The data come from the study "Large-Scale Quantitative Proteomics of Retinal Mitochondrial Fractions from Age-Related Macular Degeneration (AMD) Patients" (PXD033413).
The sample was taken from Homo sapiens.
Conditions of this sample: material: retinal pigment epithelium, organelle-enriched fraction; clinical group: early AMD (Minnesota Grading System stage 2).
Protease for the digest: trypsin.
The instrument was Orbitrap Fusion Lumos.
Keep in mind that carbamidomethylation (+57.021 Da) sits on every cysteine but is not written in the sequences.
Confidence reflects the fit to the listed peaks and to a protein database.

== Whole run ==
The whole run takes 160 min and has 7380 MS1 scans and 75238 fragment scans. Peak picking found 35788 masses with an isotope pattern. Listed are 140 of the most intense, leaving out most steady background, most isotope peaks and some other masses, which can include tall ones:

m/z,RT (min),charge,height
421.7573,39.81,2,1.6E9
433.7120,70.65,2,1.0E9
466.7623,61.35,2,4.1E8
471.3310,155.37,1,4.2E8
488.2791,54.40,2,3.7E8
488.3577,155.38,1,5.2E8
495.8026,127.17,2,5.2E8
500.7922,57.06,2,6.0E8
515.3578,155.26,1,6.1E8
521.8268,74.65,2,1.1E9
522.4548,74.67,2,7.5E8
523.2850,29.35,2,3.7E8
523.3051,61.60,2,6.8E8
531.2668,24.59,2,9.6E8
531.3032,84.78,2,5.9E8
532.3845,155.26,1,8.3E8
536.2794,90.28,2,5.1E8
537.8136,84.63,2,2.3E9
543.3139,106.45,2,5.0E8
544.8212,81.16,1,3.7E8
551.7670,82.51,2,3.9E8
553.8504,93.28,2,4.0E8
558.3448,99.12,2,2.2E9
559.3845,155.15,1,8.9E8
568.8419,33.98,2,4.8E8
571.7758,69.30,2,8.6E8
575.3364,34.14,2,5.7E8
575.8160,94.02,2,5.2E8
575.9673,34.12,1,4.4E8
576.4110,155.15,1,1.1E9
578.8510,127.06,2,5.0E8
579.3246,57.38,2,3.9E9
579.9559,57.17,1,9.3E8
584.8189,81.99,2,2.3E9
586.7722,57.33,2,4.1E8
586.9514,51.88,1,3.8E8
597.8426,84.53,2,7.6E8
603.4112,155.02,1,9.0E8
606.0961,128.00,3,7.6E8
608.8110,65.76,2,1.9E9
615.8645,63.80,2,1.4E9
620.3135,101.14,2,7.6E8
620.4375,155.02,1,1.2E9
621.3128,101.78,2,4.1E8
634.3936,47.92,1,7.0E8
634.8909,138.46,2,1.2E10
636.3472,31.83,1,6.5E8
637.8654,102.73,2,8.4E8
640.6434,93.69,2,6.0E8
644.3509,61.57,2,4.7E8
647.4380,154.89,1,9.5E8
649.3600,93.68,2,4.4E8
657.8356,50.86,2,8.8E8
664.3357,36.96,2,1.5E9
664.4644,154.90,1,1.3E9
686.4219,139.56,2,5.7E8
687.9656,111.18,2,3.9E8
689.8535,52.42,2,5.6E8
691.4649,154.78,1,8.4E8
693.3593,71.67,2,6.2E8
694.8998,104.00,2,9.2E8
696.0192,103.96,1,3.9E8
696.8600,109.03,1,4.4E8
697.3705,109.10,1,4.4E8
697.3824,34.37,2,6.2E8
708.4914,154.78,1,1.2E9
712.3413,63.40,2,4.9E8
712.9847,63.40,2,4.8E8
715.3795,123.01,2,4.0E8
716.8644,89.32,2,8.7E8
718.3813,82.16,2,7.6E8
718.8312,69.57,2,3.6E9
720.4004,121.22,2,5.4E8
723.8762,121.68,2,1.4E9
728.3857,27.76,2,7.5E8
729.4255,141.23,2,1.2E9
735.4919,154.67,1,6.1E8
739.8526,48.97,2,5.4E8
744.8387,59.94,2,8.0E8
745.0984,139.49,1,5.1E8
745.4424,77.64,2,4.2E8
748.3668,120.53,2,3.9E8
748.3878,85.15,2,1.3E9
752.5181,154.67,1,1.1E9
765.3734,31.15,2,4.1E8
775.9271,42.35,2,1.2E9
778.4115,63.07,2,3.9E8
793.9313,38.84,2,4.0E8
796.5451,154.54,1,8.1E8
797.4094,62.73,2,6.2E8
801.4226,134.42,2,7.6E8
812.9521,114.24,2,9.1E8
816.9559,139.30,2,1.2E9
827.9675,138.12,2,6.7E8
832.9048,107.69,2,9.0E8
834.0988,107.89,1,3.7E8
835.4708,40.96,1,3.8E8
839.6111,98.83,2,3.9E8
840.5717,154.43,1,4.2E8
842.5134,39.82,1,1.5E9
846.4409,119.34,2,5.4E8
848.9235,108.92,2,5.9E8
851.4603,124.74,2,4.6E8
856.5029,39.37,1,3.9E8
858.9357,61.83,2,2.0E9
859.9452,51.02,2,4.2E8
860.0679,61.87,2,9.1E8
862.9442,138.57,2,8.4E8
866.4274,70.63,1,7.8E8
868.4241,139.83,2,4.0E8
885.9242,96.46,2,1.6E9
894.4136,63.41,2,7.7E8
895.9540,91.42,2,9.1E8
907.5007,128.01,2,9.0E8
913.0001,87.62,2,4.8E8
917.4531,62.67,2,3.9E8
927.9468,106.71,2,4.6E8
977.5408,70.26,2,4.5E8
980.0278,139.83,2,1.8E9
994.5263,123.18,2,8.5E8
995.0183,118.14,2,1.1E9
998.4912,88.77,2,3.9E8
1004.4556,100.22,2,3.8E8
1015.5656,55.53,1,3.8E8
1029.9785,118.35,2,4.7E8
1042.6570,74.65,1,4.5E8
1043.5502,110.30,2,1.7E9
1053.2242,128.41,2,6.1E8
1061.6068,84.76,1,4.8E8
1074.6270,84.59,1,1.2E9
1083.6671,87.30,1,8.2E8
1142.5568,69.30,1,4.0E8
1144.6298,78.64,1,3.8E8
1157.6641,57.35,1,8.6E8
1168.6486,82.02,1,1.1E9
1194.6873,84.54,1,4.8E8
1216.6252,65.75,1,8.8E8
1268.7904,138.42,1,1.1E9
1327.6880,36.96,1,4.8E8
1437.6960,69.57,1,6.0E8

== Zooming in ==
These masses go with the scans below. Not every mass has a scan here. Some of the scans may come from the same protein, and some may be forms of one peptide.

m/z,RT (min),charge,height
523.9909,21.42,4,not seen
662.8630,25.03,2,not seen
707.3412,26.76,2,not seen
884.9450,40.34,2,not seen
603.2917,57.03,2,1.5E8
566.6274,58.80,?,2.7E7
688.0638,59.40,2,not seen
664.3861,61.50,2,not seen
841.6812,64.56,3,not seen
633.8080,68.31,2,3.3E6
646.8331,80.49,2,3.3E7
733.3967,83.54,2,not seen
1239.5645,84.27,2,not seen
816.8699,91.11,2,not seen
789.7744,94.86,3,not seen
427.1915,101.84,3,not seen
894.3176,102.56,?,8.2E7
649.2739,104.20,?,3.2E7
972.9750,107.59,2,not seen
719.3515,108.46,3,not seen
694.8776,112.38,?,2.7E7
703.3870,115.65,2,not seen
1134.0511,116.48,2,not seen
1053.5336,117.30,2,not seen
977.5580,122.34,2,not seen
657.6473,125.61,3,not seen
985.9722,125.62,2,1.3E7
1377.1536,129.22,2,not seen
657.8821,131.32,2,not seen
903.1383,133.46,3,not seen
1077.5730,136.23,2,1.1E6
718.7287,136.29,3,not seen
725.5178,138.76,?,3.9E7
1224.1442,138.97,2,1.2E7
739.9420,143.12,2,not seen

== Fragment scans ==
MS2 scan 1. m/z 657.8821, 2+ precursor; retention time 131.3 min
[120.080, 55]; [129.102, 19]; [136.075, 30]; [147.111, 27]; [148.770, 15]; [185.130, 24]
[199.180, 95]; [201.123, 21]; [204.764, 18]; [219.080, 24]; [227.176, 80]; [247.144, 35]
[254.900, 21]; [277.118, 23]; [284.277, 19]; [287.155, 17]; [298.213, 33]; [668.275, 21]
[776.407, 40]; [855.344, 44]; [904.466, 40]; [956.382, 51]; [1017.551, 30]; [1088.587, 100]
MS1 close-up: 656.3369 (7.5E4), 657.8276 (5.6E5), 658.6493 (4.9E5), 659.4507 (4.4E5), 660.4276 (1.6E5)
Best match: ILALQLCGWIK
Reliability: 99%
Labelled peaks: {"y1-H2O": 129.102, "y1": 147.111, "internal LA": 185.130, "a2": 199.180, "b2": 227.176, "b3": 298.213, "y6": 776.407, "y7": 904.466, "y8": 1017.551, "y9": 1088.587}

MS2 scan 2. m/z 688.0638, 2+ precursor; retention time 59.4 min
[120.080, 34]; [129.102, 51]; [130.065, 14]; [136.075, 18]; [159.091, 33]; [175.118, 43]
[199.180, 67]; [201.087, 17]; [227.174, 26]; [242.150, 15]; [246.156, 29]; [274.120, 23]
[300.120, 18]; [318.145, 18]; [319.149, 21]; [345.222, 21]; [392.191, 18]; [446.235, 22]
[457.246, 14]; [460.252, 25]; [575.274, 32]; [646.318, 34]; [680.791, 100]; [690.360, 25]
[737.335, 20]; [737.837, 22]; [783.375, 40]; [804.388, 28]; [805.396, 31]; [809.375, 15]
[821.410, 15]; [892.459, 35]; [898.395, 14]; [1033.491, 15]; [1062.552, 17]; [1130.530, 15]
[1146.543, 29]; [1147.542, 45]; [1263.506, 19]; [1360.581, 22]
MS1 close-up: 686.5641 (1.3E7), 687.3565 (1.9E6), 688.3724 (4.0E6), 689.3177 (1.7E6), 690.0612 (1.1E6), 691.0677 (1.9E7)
Best match: no reliable match

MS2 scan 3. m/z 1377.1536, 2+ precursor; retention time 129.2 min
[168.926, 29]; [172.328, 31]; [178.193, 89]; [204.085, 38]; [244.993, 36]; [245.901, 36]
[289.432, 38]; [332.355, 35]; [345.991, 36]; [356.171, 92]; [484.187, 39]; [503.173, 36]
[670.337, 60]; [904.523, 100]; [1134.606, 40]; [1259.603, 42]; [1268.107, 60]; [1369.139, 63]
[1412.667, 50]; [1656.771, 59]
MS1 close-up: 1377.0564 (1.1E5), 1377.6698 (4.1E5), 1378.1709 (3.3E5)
Best match: no peptide assigned

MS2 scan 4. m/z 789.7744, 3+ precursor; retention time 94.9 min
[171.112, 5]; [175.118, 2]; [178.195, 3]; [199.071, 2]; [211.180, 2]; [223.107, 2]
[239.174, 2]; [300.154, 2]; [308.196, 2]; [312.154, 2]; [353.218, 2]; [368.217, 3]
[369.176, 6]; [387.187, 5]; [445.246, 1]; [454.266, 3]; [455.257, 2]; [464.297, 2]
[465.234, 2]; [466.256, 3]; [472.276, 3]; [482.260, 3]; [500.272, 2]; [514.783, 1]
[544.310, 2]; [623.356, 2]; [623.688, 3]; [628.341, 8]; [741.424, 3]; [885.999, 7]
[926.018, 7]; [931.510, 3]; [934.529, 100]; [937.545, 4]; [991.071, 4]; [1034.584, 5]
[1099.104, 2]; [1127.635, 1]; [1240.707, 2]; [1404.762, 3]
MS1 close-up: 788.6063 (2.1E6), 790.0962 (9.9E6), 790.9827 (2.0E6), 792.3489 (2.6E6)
Best match: GLESLPPLRPQQNPVLPVAGER
Reliability: 90%
Labelled peaks: {"b2": 171.112, "y1": 175.118, "b3": 300.154, "internal LPP": 308.196, "b4-H2O": 369.176, "b4": 387.187, "internal PPLR": 464.297, "a5": 472.276, "b5-H2O": 482.260, "b5": 500.272, "y6": 628.341, "y7": 741.424, "y16^2+": 885.999, "y17-NH3^2+": 926.018, "y17^2+": 934.529, "y9": 937.545, "y18^2+": 991.071, "y19^2+": 1034.584, "y20^2+": 1099.104, "y13": 1404.762}

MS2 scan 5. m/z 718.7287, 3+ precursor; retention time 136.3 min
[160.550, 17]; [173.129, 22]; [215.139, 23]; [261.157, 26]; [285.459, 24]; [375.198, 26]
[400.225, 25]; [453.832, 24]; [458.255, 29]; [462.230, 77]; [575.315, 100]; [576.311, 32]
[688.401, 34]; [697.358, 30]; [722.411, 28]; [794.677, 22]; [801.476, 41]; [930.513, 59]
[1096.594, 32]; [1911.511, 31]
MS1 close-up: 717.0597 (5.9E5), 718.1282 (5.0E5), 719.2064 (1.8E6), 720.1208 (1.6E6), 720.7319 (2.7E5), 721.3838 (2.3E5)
Best match: LGTQVQLENLQELLLSNNK
Reliability: 98%
Labelled peaks: {"y2": 261.157, "y3": 375.198, "b4": 400.225, "y4": 462.230, "y5": 575.315, "y6": 688.401, "b7-H2O": 722.411, "y7": 801.476, "y8": 930.513, "b10": 1096.594}

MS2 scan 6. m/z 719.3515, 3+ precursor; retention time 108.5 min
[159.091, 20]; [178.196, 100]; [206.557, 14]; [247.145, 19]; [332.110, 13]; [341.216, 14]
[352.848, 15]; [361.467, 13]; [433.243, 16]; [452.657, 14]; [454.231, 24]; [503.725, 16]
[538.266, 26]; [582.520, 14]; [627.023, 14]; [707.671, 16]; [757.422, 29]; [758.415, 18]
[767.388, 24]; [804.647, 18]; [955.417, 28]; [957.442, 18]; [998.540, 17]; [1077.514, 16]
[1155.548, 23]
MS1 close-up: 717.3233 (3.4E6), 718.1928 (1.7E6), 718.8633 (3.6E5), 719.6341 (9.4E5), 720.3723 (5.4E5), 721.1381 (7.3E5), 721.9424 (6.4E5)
Best match: LSEDSAATLLSINSDTPYMK
Reliability: 60%
Labelled peaks: {"y4": 538.266, "y8": 955.417, "y10": 1155.548}

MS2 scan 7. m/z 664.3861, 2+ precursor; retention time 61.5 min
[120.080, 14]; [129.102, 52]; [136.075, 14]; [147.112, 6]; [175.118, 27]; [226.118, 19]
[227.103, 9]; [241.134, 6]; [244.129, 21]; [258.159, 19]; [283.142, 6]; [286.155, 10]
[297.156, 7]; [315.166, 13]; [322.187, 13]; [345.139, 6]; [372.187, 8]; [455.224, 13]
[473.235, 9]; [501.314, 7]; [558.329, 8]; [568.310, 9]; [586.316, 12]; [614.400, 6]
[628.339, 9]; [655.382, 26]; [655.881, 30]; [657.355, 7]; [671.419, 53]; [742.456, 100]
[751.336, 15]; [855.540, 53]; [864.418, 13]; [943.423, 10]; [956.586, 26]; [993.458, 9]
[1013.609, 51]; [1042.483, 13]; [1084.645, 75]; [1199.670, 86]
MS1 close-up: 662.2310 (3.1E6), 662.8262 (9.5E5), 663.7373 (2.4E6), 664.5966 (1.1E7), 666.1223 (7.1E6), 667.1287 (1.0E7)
Best match: KDAGTIAGLNVLR
Reliability: 99%
Labelled peaks: {"y1": 175.118, "b2-H2O": 226.118, "b2-NH3": 227.103, "b2": 244.129, "b3-H2O": 297.156, "b3": 315.166, "internal DAGT": 345.139, "b4": 372.187, "b5-H2O": 455.224, "b5": 473.235, "y4": 501.314, "b6-H2O": 568.310, "b6": 586.316, "y5": 614.400, "precursor-H2O^2+": 655.382, "precursor-H2O^2+ M+1": 655.881, "b7": 657.355, "y6": 671.419, "y7": 742.456, "y8": 855.540, "y9": 956.586, "y10": 1013.609, "y11": 1084.645, "y12": 1199.670}

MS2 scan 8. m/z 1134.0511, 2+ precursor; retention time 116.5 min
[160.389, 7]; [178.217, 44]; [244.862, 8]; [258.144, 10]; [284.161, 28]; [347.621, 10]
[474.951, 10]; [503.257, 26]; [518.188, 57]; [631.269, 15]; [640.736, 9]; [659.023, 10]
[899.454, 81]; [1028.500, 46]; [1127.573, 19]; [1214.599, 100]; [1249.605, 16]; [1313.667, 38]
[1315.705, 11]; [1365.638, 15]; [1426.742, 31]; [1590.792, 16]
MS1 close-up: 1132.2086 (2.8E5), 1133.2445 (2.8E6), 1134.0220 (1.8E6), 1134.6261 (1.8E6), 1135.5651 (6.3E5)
Best match: AMLTCTYLVSVEPALDEQAR
Reliability: 90%
Labelled peaks: {"y4": 503.257, "y8": 899.454, "y9": 1028.500, "y10": 1127.573, "y11": 1214.599, "y12": 1313.667, "y13": 1426.742}

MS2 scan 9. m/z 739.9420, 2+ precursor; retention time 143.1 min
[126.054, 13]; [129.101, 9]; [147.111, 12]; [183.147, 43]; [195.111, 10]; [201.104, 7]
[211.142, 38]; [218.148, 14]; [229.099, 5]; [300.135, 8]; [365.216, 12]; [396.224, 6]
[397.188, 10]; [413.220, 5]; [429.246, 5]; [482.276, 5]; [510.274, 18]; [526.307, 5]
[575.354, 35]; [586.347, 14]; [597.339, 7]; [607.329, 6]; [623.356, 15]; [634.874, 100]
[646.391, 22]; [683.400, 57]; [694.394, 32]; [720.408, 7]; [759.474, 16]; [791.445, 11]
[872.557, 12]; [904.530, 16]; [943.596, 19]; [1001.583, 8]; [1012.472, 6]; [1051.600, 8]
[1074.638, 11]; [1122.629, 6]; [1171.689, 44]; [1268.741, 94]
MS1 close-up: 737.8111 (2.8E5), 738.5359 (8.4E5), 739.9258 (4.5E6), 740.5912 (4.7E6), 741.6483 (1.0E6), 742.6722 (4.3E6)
Best match: IPPPMAIIAPLFAK
Reliability: 99%
Labelled peaks: {"y1-H2O": 129.101, "y1": 147.111, "a2": 183.147, "internal PP": 195.111, "internal PM-CO": 201.104, "b2": 211.142, "y2": 218.148, "internal PM": 229.099, "internal PMA": 300.135, "y3": 365.216, "internal PPMA": 397.188, "internal PMAI": 413.220, "internal APLF": 429.246, "internal PPMAI": 510.274, "internal PMAII": 526.307, "y5": 575.354, "y11^2+": 586.347, "internal PMAIIA": 597.339, "b6": 607.329, "internal PPMAII": 623.356, "y12^2+": 634.874, "y6": 646.391, "y13^2+": 683.400, "b7": 720.408, "y7": 759.474, "y8": 872.557, "b9": 904.530, "y9": 943.596, "b10": 1001.583, "y10": 1074.638, "y11": 1171.689, "y12": 1268.741}

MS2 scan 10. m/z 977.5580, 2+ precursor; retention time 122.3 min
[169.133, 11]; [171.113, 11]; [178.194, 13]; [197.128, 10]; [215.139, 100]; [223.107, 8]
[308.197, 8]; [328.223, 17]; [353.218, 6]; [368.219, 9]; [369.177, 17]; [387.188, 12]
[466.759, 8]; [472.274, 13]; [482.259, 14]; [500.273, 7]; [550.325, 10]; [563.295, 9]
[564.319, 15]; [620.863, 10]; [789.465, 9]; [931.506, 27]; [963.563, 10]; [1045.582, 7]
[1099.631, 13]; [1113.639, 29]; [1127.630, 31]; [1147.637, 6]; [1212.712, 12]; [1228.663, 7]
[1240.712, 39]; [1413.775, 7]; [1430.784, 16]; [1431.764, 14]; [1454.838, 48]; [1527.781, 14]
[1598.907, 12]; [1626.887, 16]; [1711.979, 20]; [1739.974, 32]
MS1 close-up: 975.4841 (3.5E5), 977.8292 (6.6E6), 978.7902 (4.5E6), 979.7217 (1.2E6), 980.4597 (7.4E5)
Compared with scan 4, this peptide measures about 413.20 Da lighter. The peaks in common include scan 4's b2, b4 and b5. Shifted by that mass: that scan's y6 to 215.139 (y2 here), y7 to 328.223 (y3 here).
Best match: GLESLPPLRPQQNPVLPV
Reliability: 90%
Labelled peaks: {"b2": 171.113, "y2-H2O": 197.128, "y2": 215.139, "internal LPP": 308.197, "y3": 328.223, "b4-H2O": 369.177, "b4": 387.188, "a5": 472.274, "b5-H2O": 482.259, "b5": 500.273, "b8-H2O": 789.465, "b9": 963.563, "y10": 1147.637, "b13-NH3": 1413.775, "b13": 1430.784, "y13": 1454.838, "a15": 1598.907, "b15": 1626.887, "a16": 1711.979, "b16": 1739.974}

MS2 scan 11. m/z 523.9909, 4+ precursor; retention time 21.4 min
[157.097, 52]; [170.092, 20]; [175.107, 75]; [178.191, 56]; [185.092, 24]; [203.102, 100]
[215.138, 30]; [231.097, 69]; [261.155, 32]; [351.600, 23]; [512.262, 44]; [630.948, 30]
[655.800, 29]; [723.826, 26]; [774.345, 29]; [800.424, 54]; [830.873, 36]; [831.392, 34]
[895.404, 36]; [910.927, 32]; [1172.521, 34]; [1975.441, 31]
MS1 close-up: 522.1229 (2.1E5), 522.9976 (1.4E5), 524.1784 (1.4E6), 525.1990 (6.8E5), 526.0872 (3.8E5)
Best match: TTTEITHHGTCQDVNHNK
Reliability: 90%
Labelled peaks: {"a2": 175.107, "b2-H2O": 185.092, "b2": 203.102, "internal IT": 215.138, "internal TE": 231.097, "y2": 261.155, "y4": 512.262, "y16^3+": 630.948, "y12^2+": 723.826, "y13^2+": 774.345, "y14^2+": 830.873, "y15^2+": 895.404, "y10": 1172.521}

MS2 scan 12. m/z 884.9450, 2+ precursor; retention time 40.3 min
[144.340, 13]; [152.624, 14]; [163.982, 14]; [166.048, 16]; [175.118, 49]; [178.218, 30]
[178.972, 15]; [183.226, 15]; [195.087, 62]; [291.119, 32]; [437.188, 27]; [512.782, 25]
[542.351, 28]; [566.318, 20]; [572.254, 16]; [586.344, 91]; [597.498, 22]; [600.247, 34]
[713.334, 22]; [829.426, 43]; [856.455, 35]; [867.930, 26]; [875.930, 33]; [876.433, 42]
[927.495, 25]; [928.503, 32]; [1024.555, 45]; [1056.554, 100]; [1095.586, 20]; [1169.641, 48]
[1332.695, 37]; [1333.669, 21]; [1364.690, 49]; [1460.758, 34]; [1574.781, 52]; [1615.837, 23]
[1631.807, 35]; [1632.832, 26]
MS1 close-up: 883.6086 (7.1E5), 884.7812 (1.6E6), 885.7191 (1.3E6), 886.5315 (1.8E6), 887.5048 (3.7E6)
Best match: HGNQYIQVNEPWKR
Reliability: 99%
Labelled peaks: {"y1": 175.118, "b2": 195.087, "b3-H2O": 291.119, "b4": 437.188, "a5": 572.254, "y4": 586.344, "b5": 600.247, "b6": 713.334, "y6": 829.426, "precursor-H2O^2+": 875.930, "precursor-NH3^2+": 876.433, "y7": 928.503, "y8": 1056.554, "y9": 1169.641, "y10": 1332.695, "y11": 1460.758, "y12": 1574.781, "y13": 1631.807}

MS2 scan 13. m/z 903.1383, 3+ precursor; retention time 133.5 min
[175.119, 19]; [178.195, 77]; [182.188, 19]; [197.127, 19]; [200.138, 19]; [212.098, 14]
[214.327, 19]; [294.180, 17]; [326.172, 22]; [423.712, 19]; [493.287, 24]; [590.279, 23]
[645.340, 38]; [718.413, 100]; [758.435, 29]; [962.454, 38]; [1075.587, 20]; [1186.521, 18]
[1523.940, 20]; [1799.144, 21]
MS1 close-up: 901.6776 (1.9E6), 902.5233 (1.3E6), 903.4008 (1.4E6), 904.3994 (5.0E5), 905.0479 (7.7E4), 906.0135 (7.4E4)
Best match: GLSHLHILNLESNGFDEIPVEVFK
Reliability: 90%
Labelled peaks: {"y3^2+": 197.127, "y2": 294.180, "internal PVE": 326.172, "b9^2+": 493.287, "b6": 645.340, "y6": 718.413, "b7": 758.435, "y9": 1075.587}

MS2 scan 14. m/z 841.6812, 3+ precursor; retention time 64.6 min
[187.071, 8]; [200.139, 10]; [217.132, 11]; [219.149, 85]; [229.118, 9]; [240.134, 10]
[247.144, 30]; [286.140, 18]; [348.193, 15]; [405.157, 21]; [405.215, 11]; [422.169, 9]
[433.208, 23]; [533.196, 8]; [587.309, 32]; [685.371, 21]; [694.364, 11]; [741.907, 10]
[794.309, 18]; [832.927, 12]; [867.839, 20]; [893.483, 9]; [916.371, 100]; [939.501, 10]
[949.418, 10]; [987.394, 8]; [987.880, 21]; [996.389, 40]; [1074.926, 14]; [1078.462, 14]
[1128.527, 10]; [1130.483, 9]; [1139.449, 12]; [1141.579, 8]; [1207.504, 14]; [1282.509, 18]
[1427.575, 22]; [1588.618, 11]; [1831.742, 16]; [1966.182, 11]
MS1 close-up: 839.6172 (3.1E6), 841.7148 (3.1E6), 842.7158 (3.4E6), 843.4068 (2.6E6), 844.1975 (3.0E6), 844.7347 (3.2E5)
Best match: FVEGVCPFCGYEEARGDQCDK
Reliability: 99%
Labelled peaks: {"internal EG": 187.071, "a2": 219.149, "internal VE": 229.118, "b2": 247.144, "internal VEG": 286.140, "a3": 348.193, "internal CPF": 405.157, "a4": 405.215, "y3": 422.169, "b4": 433.208, "y4-NH3": 533.196, "y13^2+": 794.309, "y14^2+": 867.839, "y15^2+": 916.371, "y8": 949.418, "b17^2+": 987.394, "y16-NH3^2+": 987.880, "y16^2+": 996.389, "y9": 1078.462, "y10": 1207.504, "y12": 1427.575, "y15": 1831.742}

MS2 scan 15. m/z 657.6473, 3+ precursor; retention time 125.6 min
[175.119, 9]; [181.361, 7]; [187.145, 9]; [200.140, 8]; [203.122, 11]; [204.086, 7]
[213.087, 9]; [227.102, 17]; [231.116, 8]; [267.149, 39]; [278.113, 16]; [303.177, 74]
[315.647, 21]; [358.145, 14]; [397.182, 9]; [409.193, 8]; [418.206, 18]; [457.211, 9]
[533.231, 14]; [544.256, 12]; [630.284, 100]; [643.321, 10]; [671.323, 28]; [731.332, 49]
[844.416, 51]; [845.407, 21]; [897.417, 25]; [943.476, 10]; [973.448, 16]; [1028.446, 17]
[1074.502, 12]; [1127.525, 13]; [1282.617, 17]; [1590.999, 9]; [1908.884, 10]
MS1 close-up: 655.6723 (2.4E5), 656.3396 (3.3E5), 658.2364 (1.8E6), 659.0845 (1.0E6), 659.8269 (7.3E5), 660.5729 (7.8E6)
Best match: FFGGYVPEMVLTPDDQR
Reliability: 99%
Labelled peaks: {"y1": 175.119, "internal MV-CO": 203.122, "internal PD": 213.087, "internal PE": 227.102, "internal MV": 231.116, "a2": 267.149, "internal GGY": 278.113, "y2": 303.177, "y5^2+": 315.647, "internal PEM": 358.145, "b4": 409.193, "y3": 418.206, "internal VPEM": 457.211, "y4": 533.231, "y5": 630.284, "a6": 643.321, "b6": 671.323, "y6": 731.332, "y7": 844.416, "b8": 897.417, "y8": 943.476, "b9": 1028.446, "b10": 1127.525, "y11-H2O": 1282.617}

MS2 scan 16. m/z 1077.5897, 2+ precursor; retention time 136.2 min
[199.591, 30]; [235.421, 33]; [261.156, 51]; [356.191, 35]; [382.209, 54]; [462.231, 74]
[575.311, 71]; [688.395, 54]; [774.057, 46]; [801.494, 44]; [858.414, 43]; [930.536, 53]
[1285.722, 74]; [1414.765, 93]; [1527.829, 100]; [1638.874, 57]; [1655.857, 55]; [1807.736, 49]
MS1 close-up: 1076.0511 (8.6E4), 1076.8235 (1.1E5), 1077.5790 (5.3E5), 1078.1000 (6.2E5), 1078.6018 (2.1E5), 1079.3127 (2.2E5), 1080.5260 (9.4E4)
Same neutral mass as scan 5, in a different charge state and at about the same time. The peaks in common include that scan's y2, y4, y5, y6 and y7.
Best match: LGTQVQLENLQELLLSNNK
Reliability: 99%
Labelled peaks: {"y2": 261.156, "internal QVQ": 356.191, "b4-H2O": 382.209, "y4": 462.231, "y5": 575.311, "y6": 688.395, "y7": 801.494, "y8": 930.536, "y11": 1285.722, "y12": 1414.765, "y13": 1527.829, "y14-NH3": 1638.874}

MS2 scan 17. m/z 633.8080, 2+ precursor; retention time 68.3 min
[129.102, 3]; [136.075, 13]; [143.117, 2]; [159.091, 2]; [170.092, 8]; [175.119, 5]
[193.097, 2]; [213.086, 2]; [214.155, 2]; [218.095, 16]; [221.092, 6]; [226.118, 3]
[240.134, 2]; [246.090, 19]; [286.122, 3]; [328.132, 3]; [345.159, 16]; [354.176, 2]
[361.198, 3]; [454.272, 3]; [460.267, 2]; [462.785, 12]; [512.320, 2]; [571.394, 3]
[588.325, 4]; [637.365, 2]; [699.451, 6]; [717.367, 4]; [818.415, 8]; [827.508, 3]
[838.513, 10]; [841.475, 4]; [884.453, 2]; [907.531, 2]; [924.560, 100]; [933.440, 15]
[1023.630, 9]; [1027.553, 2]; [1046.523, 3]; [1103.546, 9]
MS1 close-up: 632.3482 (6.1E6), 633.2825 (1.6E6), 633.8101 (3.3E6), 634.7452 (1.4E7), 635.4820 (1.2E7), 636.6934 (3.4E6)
Best match: YGLDTEQVWR
Reliability: 99%
Labelled peaks: {"Y immonium": 136.075, "W immonium": 159.091, "y1": 175.119, "a2": 193.097, "b2": 221.092, "y2": 361.198, "y3": 460.267, "y4": 588.325, "y5": 717.367, "y6": 818.415, "y7": 933.440, "y8": 1046.523, "y9": 1103.546}

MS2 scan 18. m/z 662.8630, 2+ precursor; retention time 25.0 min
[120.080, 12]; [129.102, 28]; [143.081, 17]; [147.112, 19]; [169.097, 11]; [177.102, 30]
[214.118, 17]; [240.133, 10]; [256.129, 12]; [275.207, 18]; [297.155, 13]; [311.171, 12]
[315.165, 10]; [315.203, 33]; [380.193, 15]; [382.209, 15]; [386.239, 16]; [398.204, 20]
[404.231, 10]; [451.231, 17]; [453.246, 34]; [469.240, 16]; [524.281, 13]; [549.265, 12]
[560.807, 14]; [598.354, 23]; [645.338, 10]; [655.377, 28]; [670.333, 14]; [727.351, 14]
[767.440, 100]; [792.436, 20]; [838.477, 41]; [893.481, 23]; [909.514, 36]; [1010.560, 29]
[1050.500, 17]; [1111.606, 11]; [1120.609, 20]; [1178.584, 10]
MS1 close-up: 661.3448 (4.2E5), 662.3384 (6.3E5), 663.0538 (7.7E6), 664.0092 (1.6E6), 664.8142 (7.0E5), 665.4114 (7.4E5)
Best match: AAATTAAPAAAAAPAK
Reliability: 99%
Labelled peaks: {"y1-H2O": 129.102, "b2": 143.081, "y1": 147.112, "internal AP": 169.097, "b3": 214.118, "internal AAP": 240.133, "b4-H2O": 297.155, "internal AAPA": 311.171, "b4": 315.165, "y3": 315.203, "internal PAAAA": 382.209, "y4": 386.239, "b5-H2O": 398.204, "internal PAAAAA": 453.246, "b6-H2O": 469.240, "y9": 767.440, "y10": 838.477, "y11": 909.514, "y12": 1010.560, "y13": 1111.606}

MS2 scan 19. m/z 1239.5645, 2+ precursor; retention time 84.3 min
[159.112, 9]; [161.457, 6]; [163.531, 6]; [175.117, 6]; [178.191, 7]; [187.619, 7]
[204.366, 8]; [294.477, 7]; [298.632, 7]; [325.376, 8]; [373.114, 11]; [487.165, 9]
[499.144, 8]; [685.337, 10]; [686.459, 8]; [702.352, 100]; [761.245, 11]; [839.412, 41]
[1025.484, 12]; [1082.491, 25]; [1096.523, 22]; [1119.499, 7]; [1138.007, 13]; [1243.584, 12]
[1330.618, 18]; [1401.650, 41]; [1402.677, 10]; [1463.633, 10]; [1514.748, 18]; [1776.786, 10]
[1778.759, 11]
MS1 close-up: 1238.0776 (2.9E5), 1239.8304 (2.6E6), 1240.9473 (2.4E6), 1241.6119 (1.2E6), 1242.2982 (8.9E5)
Best match: SVQPCDNYIASFAWHPTSQNR
Reliability: 99%
Labelled peaks: {"a2": 159.112, "y1": 175.117, "internal PCD": 373.114, "y6-NH3": 685.337, "y6": 702.352, "y7": 839.412, "y8": 1025.484, "y18^2+": 1082.491, "y9": 1096.523, "y19-NH3^2+": 1138.007, "y10": 1243.584, "y11": 1330.618, "y12": 1401.650, "y13": 1514.748, "b15": 1776.786}

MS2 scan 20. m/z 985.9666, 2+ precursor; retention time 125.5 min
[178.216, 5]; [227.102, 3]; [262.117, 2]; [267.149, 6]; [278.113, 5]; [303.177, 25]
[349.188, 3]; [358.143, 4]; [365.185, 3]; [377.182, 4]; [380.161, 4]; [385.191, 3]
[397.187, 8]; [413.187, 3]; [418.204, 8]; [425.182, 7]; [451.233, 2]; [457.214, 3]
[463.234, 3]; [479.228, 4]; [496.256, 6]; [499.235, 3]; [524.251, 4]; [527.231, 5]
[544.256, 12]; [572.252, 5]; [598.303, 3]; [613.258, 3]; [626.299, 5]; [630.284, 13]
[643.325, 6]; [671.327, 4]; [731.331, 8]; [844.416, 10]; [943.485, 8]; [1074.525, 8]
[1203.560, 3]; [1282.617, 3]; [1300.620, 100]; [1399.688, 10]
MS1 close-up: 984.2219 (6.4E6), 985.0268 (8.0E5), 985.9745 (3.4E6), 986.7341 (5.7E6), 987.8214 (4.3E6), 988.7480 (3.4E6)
Same neutral mass as scan 15, at another charge and at about the same time. Shared peaks include scan 15's y2, y3, y5, y6, y7 and y8.
Best match: FFGGYVPEMVLTPDDQR
Reliability: 99%
Labelled peaks: {"internal PE": 227.102, "internal FGG": 262.117, "a2": 267.149, "internal GGY": 278.113, "y2": 303.177, "internal PEM": 358.143, "internal GGYV": 377.182, "y3": 418.204, "internal FGGY": 425.182, "internal VPEM": 457.214, "a5": 544.256, "b5": 572.252, "y5-NH3": 613.258, "y5": 630.284, "y6": 731.331, "y7": 844.416, "y8": 943.485, "y9": 1074.525, "y10": 1203.560, "y11-H2O": 1282.617, "y11": 1300.620, "y12": 1399.688}

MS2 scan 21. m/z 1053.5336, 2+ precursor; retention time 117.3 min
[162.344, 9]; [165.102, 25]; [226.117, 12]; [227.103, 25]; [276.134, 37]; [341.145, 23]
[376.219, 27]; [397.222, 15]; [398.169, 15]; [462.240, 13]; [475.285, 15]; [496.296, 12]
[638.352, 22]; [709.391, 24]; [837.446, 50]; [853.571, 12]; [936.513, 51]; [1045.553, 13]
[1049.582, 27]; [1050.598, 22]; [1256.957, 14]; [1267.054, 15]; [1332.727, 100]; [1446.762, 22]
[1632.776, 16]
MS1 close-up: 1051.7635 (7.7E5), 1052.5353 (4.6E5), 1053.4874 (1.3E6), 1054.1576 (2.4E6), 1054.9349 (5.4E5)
Best match: FQTGPENPWLVQAYVSAAK
Reliability: 99%
Labelled peaks: {"internal PE": 227.103, "b2": 276.134, "internal PEN": 341.145, "y4": 376.219, "internal PWL": 397.222, "internal GPEN": 398.169, "y5": 475.285, "y6": 638.352, "y7": 709.391, "y8": 837.446, "y9": 936.513, "y12": 1332.727, "y13": 1446.762}

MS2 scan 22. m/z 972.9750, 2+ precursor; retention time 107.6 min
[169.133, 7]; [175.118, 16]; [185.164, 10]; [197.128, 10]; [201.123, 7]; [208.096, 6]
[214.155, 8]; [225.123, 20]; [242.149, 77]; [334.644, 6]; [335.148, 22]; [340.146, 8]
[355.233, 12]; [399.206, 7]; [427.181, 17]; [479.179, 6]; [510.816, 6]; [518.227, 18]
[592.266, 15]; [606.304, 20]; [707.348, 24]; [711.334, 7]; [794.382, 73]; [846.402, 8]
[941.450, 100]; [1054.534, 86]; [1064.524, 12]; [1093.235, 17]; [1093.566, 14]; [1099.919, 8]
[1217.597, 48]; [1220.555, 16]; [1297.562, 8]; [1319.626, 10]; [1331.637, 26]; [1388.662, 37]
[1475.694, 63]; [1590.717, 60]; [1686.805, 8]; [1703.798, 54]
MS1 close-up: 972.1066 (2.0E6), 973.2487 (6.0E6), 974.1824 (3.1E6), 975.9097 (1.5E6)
Best match: LQLDSGNYLFSTSAICR
Reliability: 99%
Labelled peaks: {"y1": 175.118, "a2": 214.155, "b2-NH3": 225.123, "b2": 242.149, "y2": 335.148, "b3": 355.233, "y5": 606.304, "y6": 707.348, "b7-NH3": 711.334, "y7": 794.382, "y8": 941.450, "y9": 1054.534, "y10": 1217.597, "y11": 1331.637, "y12": 1388.662, "y13": 1475.694, "y14": 1590.717, "y15": 1703.798}

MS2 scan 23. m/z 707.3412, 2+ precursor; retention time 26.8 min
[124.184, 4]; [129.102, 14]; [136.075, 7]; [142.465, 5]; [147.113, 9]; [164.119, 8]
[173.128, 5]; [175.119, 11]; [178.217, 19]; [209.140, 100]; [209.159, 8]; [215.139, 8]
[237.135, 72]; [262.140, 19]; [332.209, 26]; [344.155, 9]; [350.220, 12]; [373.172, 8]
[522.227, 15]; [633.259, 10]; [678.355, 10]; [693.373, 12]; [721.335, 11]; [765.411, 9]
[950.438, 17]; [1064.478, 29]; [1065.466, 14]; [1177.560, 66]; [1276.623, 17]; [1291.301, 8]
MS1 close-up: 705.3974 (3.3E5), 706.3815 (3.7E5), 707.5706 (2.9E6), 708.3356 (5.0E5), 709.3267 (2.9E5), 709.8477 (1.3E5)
Best match: HVINSAAAQMEDK
Reliability: 99%
Labelled peaks: {"y1-H2O": 129.102, "y1": 147.113, "a2": 209.140, "b2": 237.135, "y2": 262.140, "b3-H2O": 332.209, "b3": 350.220, "y3-H2O": 373.172, "y4": 522.227, "y5-NH3": 633.259, "b7": 693.373, "y6": 721.335, "y9": 950.438, "y10": 1064.478, "y11": 1177.560, "y12": 1276.623}

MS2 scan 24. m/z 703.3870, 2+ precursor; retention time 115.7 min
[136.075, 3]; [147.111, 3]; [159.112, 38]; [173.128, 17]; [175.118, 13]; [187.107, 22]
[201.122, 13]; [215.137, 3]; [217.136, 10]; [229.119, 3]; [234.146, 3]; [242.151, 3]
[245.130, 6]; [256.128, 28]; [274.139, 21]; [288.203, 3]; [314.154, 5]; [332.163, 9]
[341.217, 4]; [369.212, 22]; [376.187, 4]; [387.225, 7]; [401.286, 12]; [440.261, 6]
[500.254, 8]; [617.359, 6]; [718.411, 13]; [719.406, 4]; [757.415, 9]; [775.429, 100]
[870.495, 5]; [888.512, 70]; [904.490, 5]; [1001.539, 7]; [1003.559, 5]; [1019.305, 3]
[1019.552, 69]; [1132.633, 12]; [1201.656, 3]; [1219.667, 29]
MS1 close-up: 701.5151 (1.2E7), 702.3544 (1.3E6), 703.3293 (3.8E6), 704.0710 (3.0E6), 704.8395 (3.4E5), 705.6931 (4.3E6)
Best match: SVSIMLGTTDLLR
Reliability: 99%
Labelled peaks: {"a2": 159.112, "internal SI-CO": 173.128, "y1": 175.118, "b2": 187.107, "internal SI": 201.122, "internal IM-CO": 217.136, "internal DL": 229.119, "internal IM": 245.130, "b3-H2O": 256.128, "b3": 274.139, "y2": 288.203, "internal SIM-H2O": 314.154, "internal SIM": 332.163, "b4-H2O": 369.212, "b4": 387.225, "y3": 401.286, "b5-H2O": 500.254, "y5": 617.359, "y6": 718.411, "y7-H2O": 757.415, "y7": 775.429, "y8-H2O": 870.495, "y8": 888.512, "y9-H2O": 1001.539, "y9": 1019.552, "y10": 1132.633, "y11-H2O": 1201.656, "y11": 1219.667}

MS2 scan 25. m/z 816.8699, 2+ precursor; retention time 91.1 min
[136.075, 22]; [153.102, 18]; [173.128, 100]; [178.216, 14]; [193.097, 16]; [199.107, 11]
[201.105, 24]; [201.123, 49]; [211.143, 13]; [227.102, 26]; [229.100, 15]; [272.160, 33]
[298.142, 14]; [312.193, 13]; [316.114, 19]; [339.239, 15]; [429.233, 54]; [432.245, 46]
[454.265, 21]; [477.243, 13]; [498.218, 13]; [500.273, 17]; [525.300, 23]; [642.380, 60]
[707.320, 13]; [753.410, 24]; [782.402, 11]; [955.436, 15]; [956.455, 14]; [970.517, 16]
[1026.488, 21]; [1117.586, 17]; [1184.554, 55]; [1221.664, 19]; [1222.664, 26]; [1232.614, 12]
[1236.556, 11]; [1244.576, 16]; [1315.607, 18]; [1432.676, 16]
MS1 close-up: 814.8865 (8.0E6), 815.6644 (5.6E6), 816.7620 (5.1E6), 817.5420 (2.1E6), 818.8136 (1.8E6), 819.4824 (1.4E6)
Best match: GYPMSAASDLYGSWK
Reliability: 85%
Labelled peaks: {"Y immonium": 136.075, "a2": 193.097, "y4": 477.243, "y8": 955.436, "y9": 1026.488, "y11": 1184.554, "y12": 1315.607}

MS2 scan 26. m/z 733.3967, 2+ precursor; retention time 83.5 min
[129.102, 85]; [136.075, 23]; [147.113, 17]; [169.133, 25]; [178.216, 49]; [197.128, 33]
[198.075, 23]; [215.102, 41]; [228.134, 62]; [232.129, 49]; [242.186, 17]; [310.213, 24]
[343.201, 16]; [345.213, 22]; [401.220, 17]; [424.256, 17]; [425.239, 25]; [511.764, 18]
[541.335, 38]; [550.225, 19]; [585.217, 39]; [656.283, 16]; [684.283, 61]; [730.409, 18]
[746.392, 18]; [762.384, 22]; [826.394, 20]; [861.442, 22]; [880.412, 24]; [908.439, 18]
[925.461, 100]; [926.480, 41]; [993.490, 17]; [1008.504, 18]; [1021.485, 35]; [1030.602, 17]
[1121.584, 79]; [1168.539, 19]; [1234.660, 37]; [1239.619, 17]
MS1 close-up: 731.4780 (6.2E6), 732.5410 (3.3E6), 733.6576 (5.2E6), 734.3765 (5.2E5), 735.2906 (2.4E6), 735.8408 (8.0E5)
Best match: LKPDEGGEVPVLNV
Reliability: 90%
Labelled peaks: {"y2-NH3": 215.102, "y2": 232.129, "b2": 242.186, "internal PVL": 310.213, "y3": 345.213, "internal PVLN": 424.256, "internal EVPV": 425.239, "b10^2+": 511.764, "y5": 541.335, "internal PDEGGE": 585.217, "b8": 826.394, "b9-NH3": 908.439, "b9": 925.461, "b11": 1121.584, "b12": 1234.660}

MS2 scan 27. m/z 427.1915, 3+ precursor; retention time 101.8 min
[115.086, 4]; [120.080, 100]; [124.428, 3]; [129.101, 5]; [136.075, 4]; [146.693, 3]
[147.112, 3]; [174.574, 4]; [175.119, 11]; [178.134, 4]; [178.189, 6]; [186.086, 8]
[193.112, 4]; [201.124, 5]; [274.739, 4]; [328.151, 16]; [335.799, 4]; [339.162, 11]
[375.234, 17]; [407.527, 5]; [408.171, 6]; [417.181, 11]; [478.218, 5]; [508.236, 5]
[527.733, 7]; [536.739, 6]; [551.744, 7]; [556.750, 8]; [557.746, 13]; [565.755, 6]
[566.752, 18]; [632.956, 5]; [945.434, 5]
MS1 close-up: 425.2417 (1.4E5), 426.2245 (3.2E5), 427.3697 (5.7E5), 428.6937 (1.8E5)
Best match: no confident match

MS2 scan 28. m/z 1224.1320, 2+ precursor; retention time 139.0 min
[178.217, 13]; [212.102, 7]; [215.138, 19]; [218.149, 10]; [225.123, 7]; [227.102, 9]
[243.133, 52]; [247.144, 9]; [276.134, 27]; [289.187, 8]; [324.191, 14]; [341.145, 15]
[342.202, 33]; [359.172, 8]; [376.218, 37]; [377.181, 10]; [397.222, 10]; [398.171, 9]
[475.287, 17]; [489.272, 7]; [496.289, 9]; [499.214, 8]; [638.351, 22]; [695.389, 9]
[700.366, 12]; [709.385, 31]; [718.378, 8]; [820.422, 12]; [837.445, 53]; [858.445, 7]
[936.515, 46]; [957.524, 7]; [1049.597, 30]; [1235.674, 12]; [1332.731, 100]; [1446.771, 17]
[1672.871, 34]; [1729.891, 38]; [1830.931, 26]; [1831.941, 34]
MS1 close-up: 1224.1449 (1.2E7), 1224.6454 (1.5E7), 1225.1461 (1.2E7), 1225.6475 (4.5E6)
Against scan 21, the neutral mass is about 341.20 Da heavier. Shared peaks include that scan's y4, y5, y6, y7, y8, y9, y12 and y13.
Best match: ELVFQTGPENPWLVQAYVSAAK
Reliability: 99%
Labelled peaks: {"internal NP": 212.102, "a2": 215.138, "y2": 218.149, "b2-H2O": 225.123, "internal PE": 227.102, "b2": 243.133, "internal VF": 247.144, "internal FQ": 276.134, "y3": 289.187, "b3-H2O": 324.191, "internal PEN": 341.145, "b3": 342.202, "internal FQT-H2O": 359.172, "y4": 376.218, "internal FQT": 377.181, "internal PWL": 397.222, "y5": 475.287, "b4": 489.272, "internal PWLV": 496.289, "y6": 638.351, "internal PWLVQA": 695.389, "b6-H2O": 700.366, "y7": 709.385, "b6": 718.378, "y8-NH3": 820.422, "y8": 837.445, "y9": 936.515, "y10": 1049.597, "y11": 1235.674, "y12": 1332.731, "y13": 1446.771, "y15": 1672.871, "y16": 1729.891, "y17": 1830.931, "y17 M+1": 1831.941}

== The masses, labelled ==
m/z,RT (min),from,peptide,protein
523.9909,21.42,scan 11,TTTEITHHGTCQDVNHNK,DSP
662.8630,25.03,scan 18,AAATTAAPAAAAAPAK,RPLP0
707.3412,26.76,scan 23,HVINSAAAQMEDK,MROH1
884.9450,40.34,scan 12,HGNQYIQVNEPWKR,MARS1
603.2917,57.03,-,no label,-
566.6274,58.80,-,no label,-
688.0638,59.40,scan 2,no label,-
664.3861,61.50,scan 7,KDAGTIAGLNVLR,HSPA8
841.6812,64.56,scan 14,FVEGVCPFCGYEEARGDQCDK,MARS1
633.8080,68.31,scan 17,YGLDTEQVWR,MIOS
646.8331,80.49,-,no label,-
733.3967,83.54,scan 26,LKPDEGGEVPVLNV,ABCE1
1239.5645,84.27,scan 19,SVQPCDNYIASFAWHPTSQNR,MIOS
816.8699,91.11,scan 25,GYPMSAASDLYGSWK,RRH
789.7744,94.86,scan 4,GLESLPPLRPQQNPVLPVAGER,MARS1
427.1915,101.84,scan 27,no label,-
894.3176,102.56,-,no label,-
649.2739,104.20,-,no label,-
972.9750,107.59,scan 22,LQLDSGNYLFSTSAICR,MARS1
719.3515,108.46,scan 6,LSEDSAATLLSINSDTPYMK (uncertain),"MIOS, if the peptide is right"
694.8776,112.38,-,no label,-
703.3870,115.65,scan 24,SVSIMLGTTDLLR,SCARA3
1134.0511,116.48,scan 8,AMLTCTYLVSVEPALDEQAR,MROH1
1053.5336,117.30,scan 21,FQTGPENPWLVQAYVSAAK,ERMP1
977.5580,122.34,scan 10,GLESLPPLRPQQNPVLPV,MARS1
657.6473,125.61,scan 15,FFGGYVPEMVLTPDDQR,MARS1
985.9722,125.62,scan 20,FFGGYVPEMVLTPDDQR,MARS1
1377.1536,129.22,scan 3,no label,-
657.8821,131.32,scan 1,ILALQLCGWIK,MIOS
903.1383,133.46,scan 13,GLSHLHILNLESNGFDEIPVEVFK,TLR3
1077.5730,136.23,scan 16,LGTQVQLENLQELLLSNNK,TLR3
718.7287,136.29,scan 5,LGTQVQLENLQELLLSNNK,TLR3
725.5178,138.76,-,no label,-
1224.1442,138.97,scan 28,ELVFQTGPENPWLVQAYVSAAK,ERMP1
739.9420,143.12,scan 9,IPPPMAIIAPLFAK,RRH

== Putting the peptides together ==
- Scans 1, 17 and 19: 3 peptides of GATOR2 complex protein MIOS (MIOS, Q9NXC5). These scans cover residues 317-337, 402-411 and 491-501 of its 875 residues. Scan 6 may belong here too.
- Scans 4, 10, 12, 14, 15, 20 and 22: 6 peptides of Methionine--tRNA ligase, cytoplasmic (MARS1, P56192). These scans cover residues 51-67, 243-264, 400-420, 664-680 and 714-727 of its 900 residues.
- Scans 5, 13 and 16: 2 peptides of Toll-like receptor 3 (TLR3, O15455). These scans cover residues 164-182 and 560-583 of its 904 residues.
- Scans 8 and 23: 2 peptides of Maestro heat-like repeat-containing protein family member 1 (MROH1, Q8NDA8). These scans cover residues 375-387 and 844-863 of its 1641 residues.
- Scans 9 and 25: 2 peptides of Visual pigment-like receptor peropsin (RRH, O14718). These scans cover residues 78-92 and 271-284 of its 337 residues.
- Scans 21 and 28: 2 peptides of Endoplasmic reticulum metallopeptidase 1 (ERMP1, Q7Z2K6). These scans cover residues 286-307 of its 904 residues.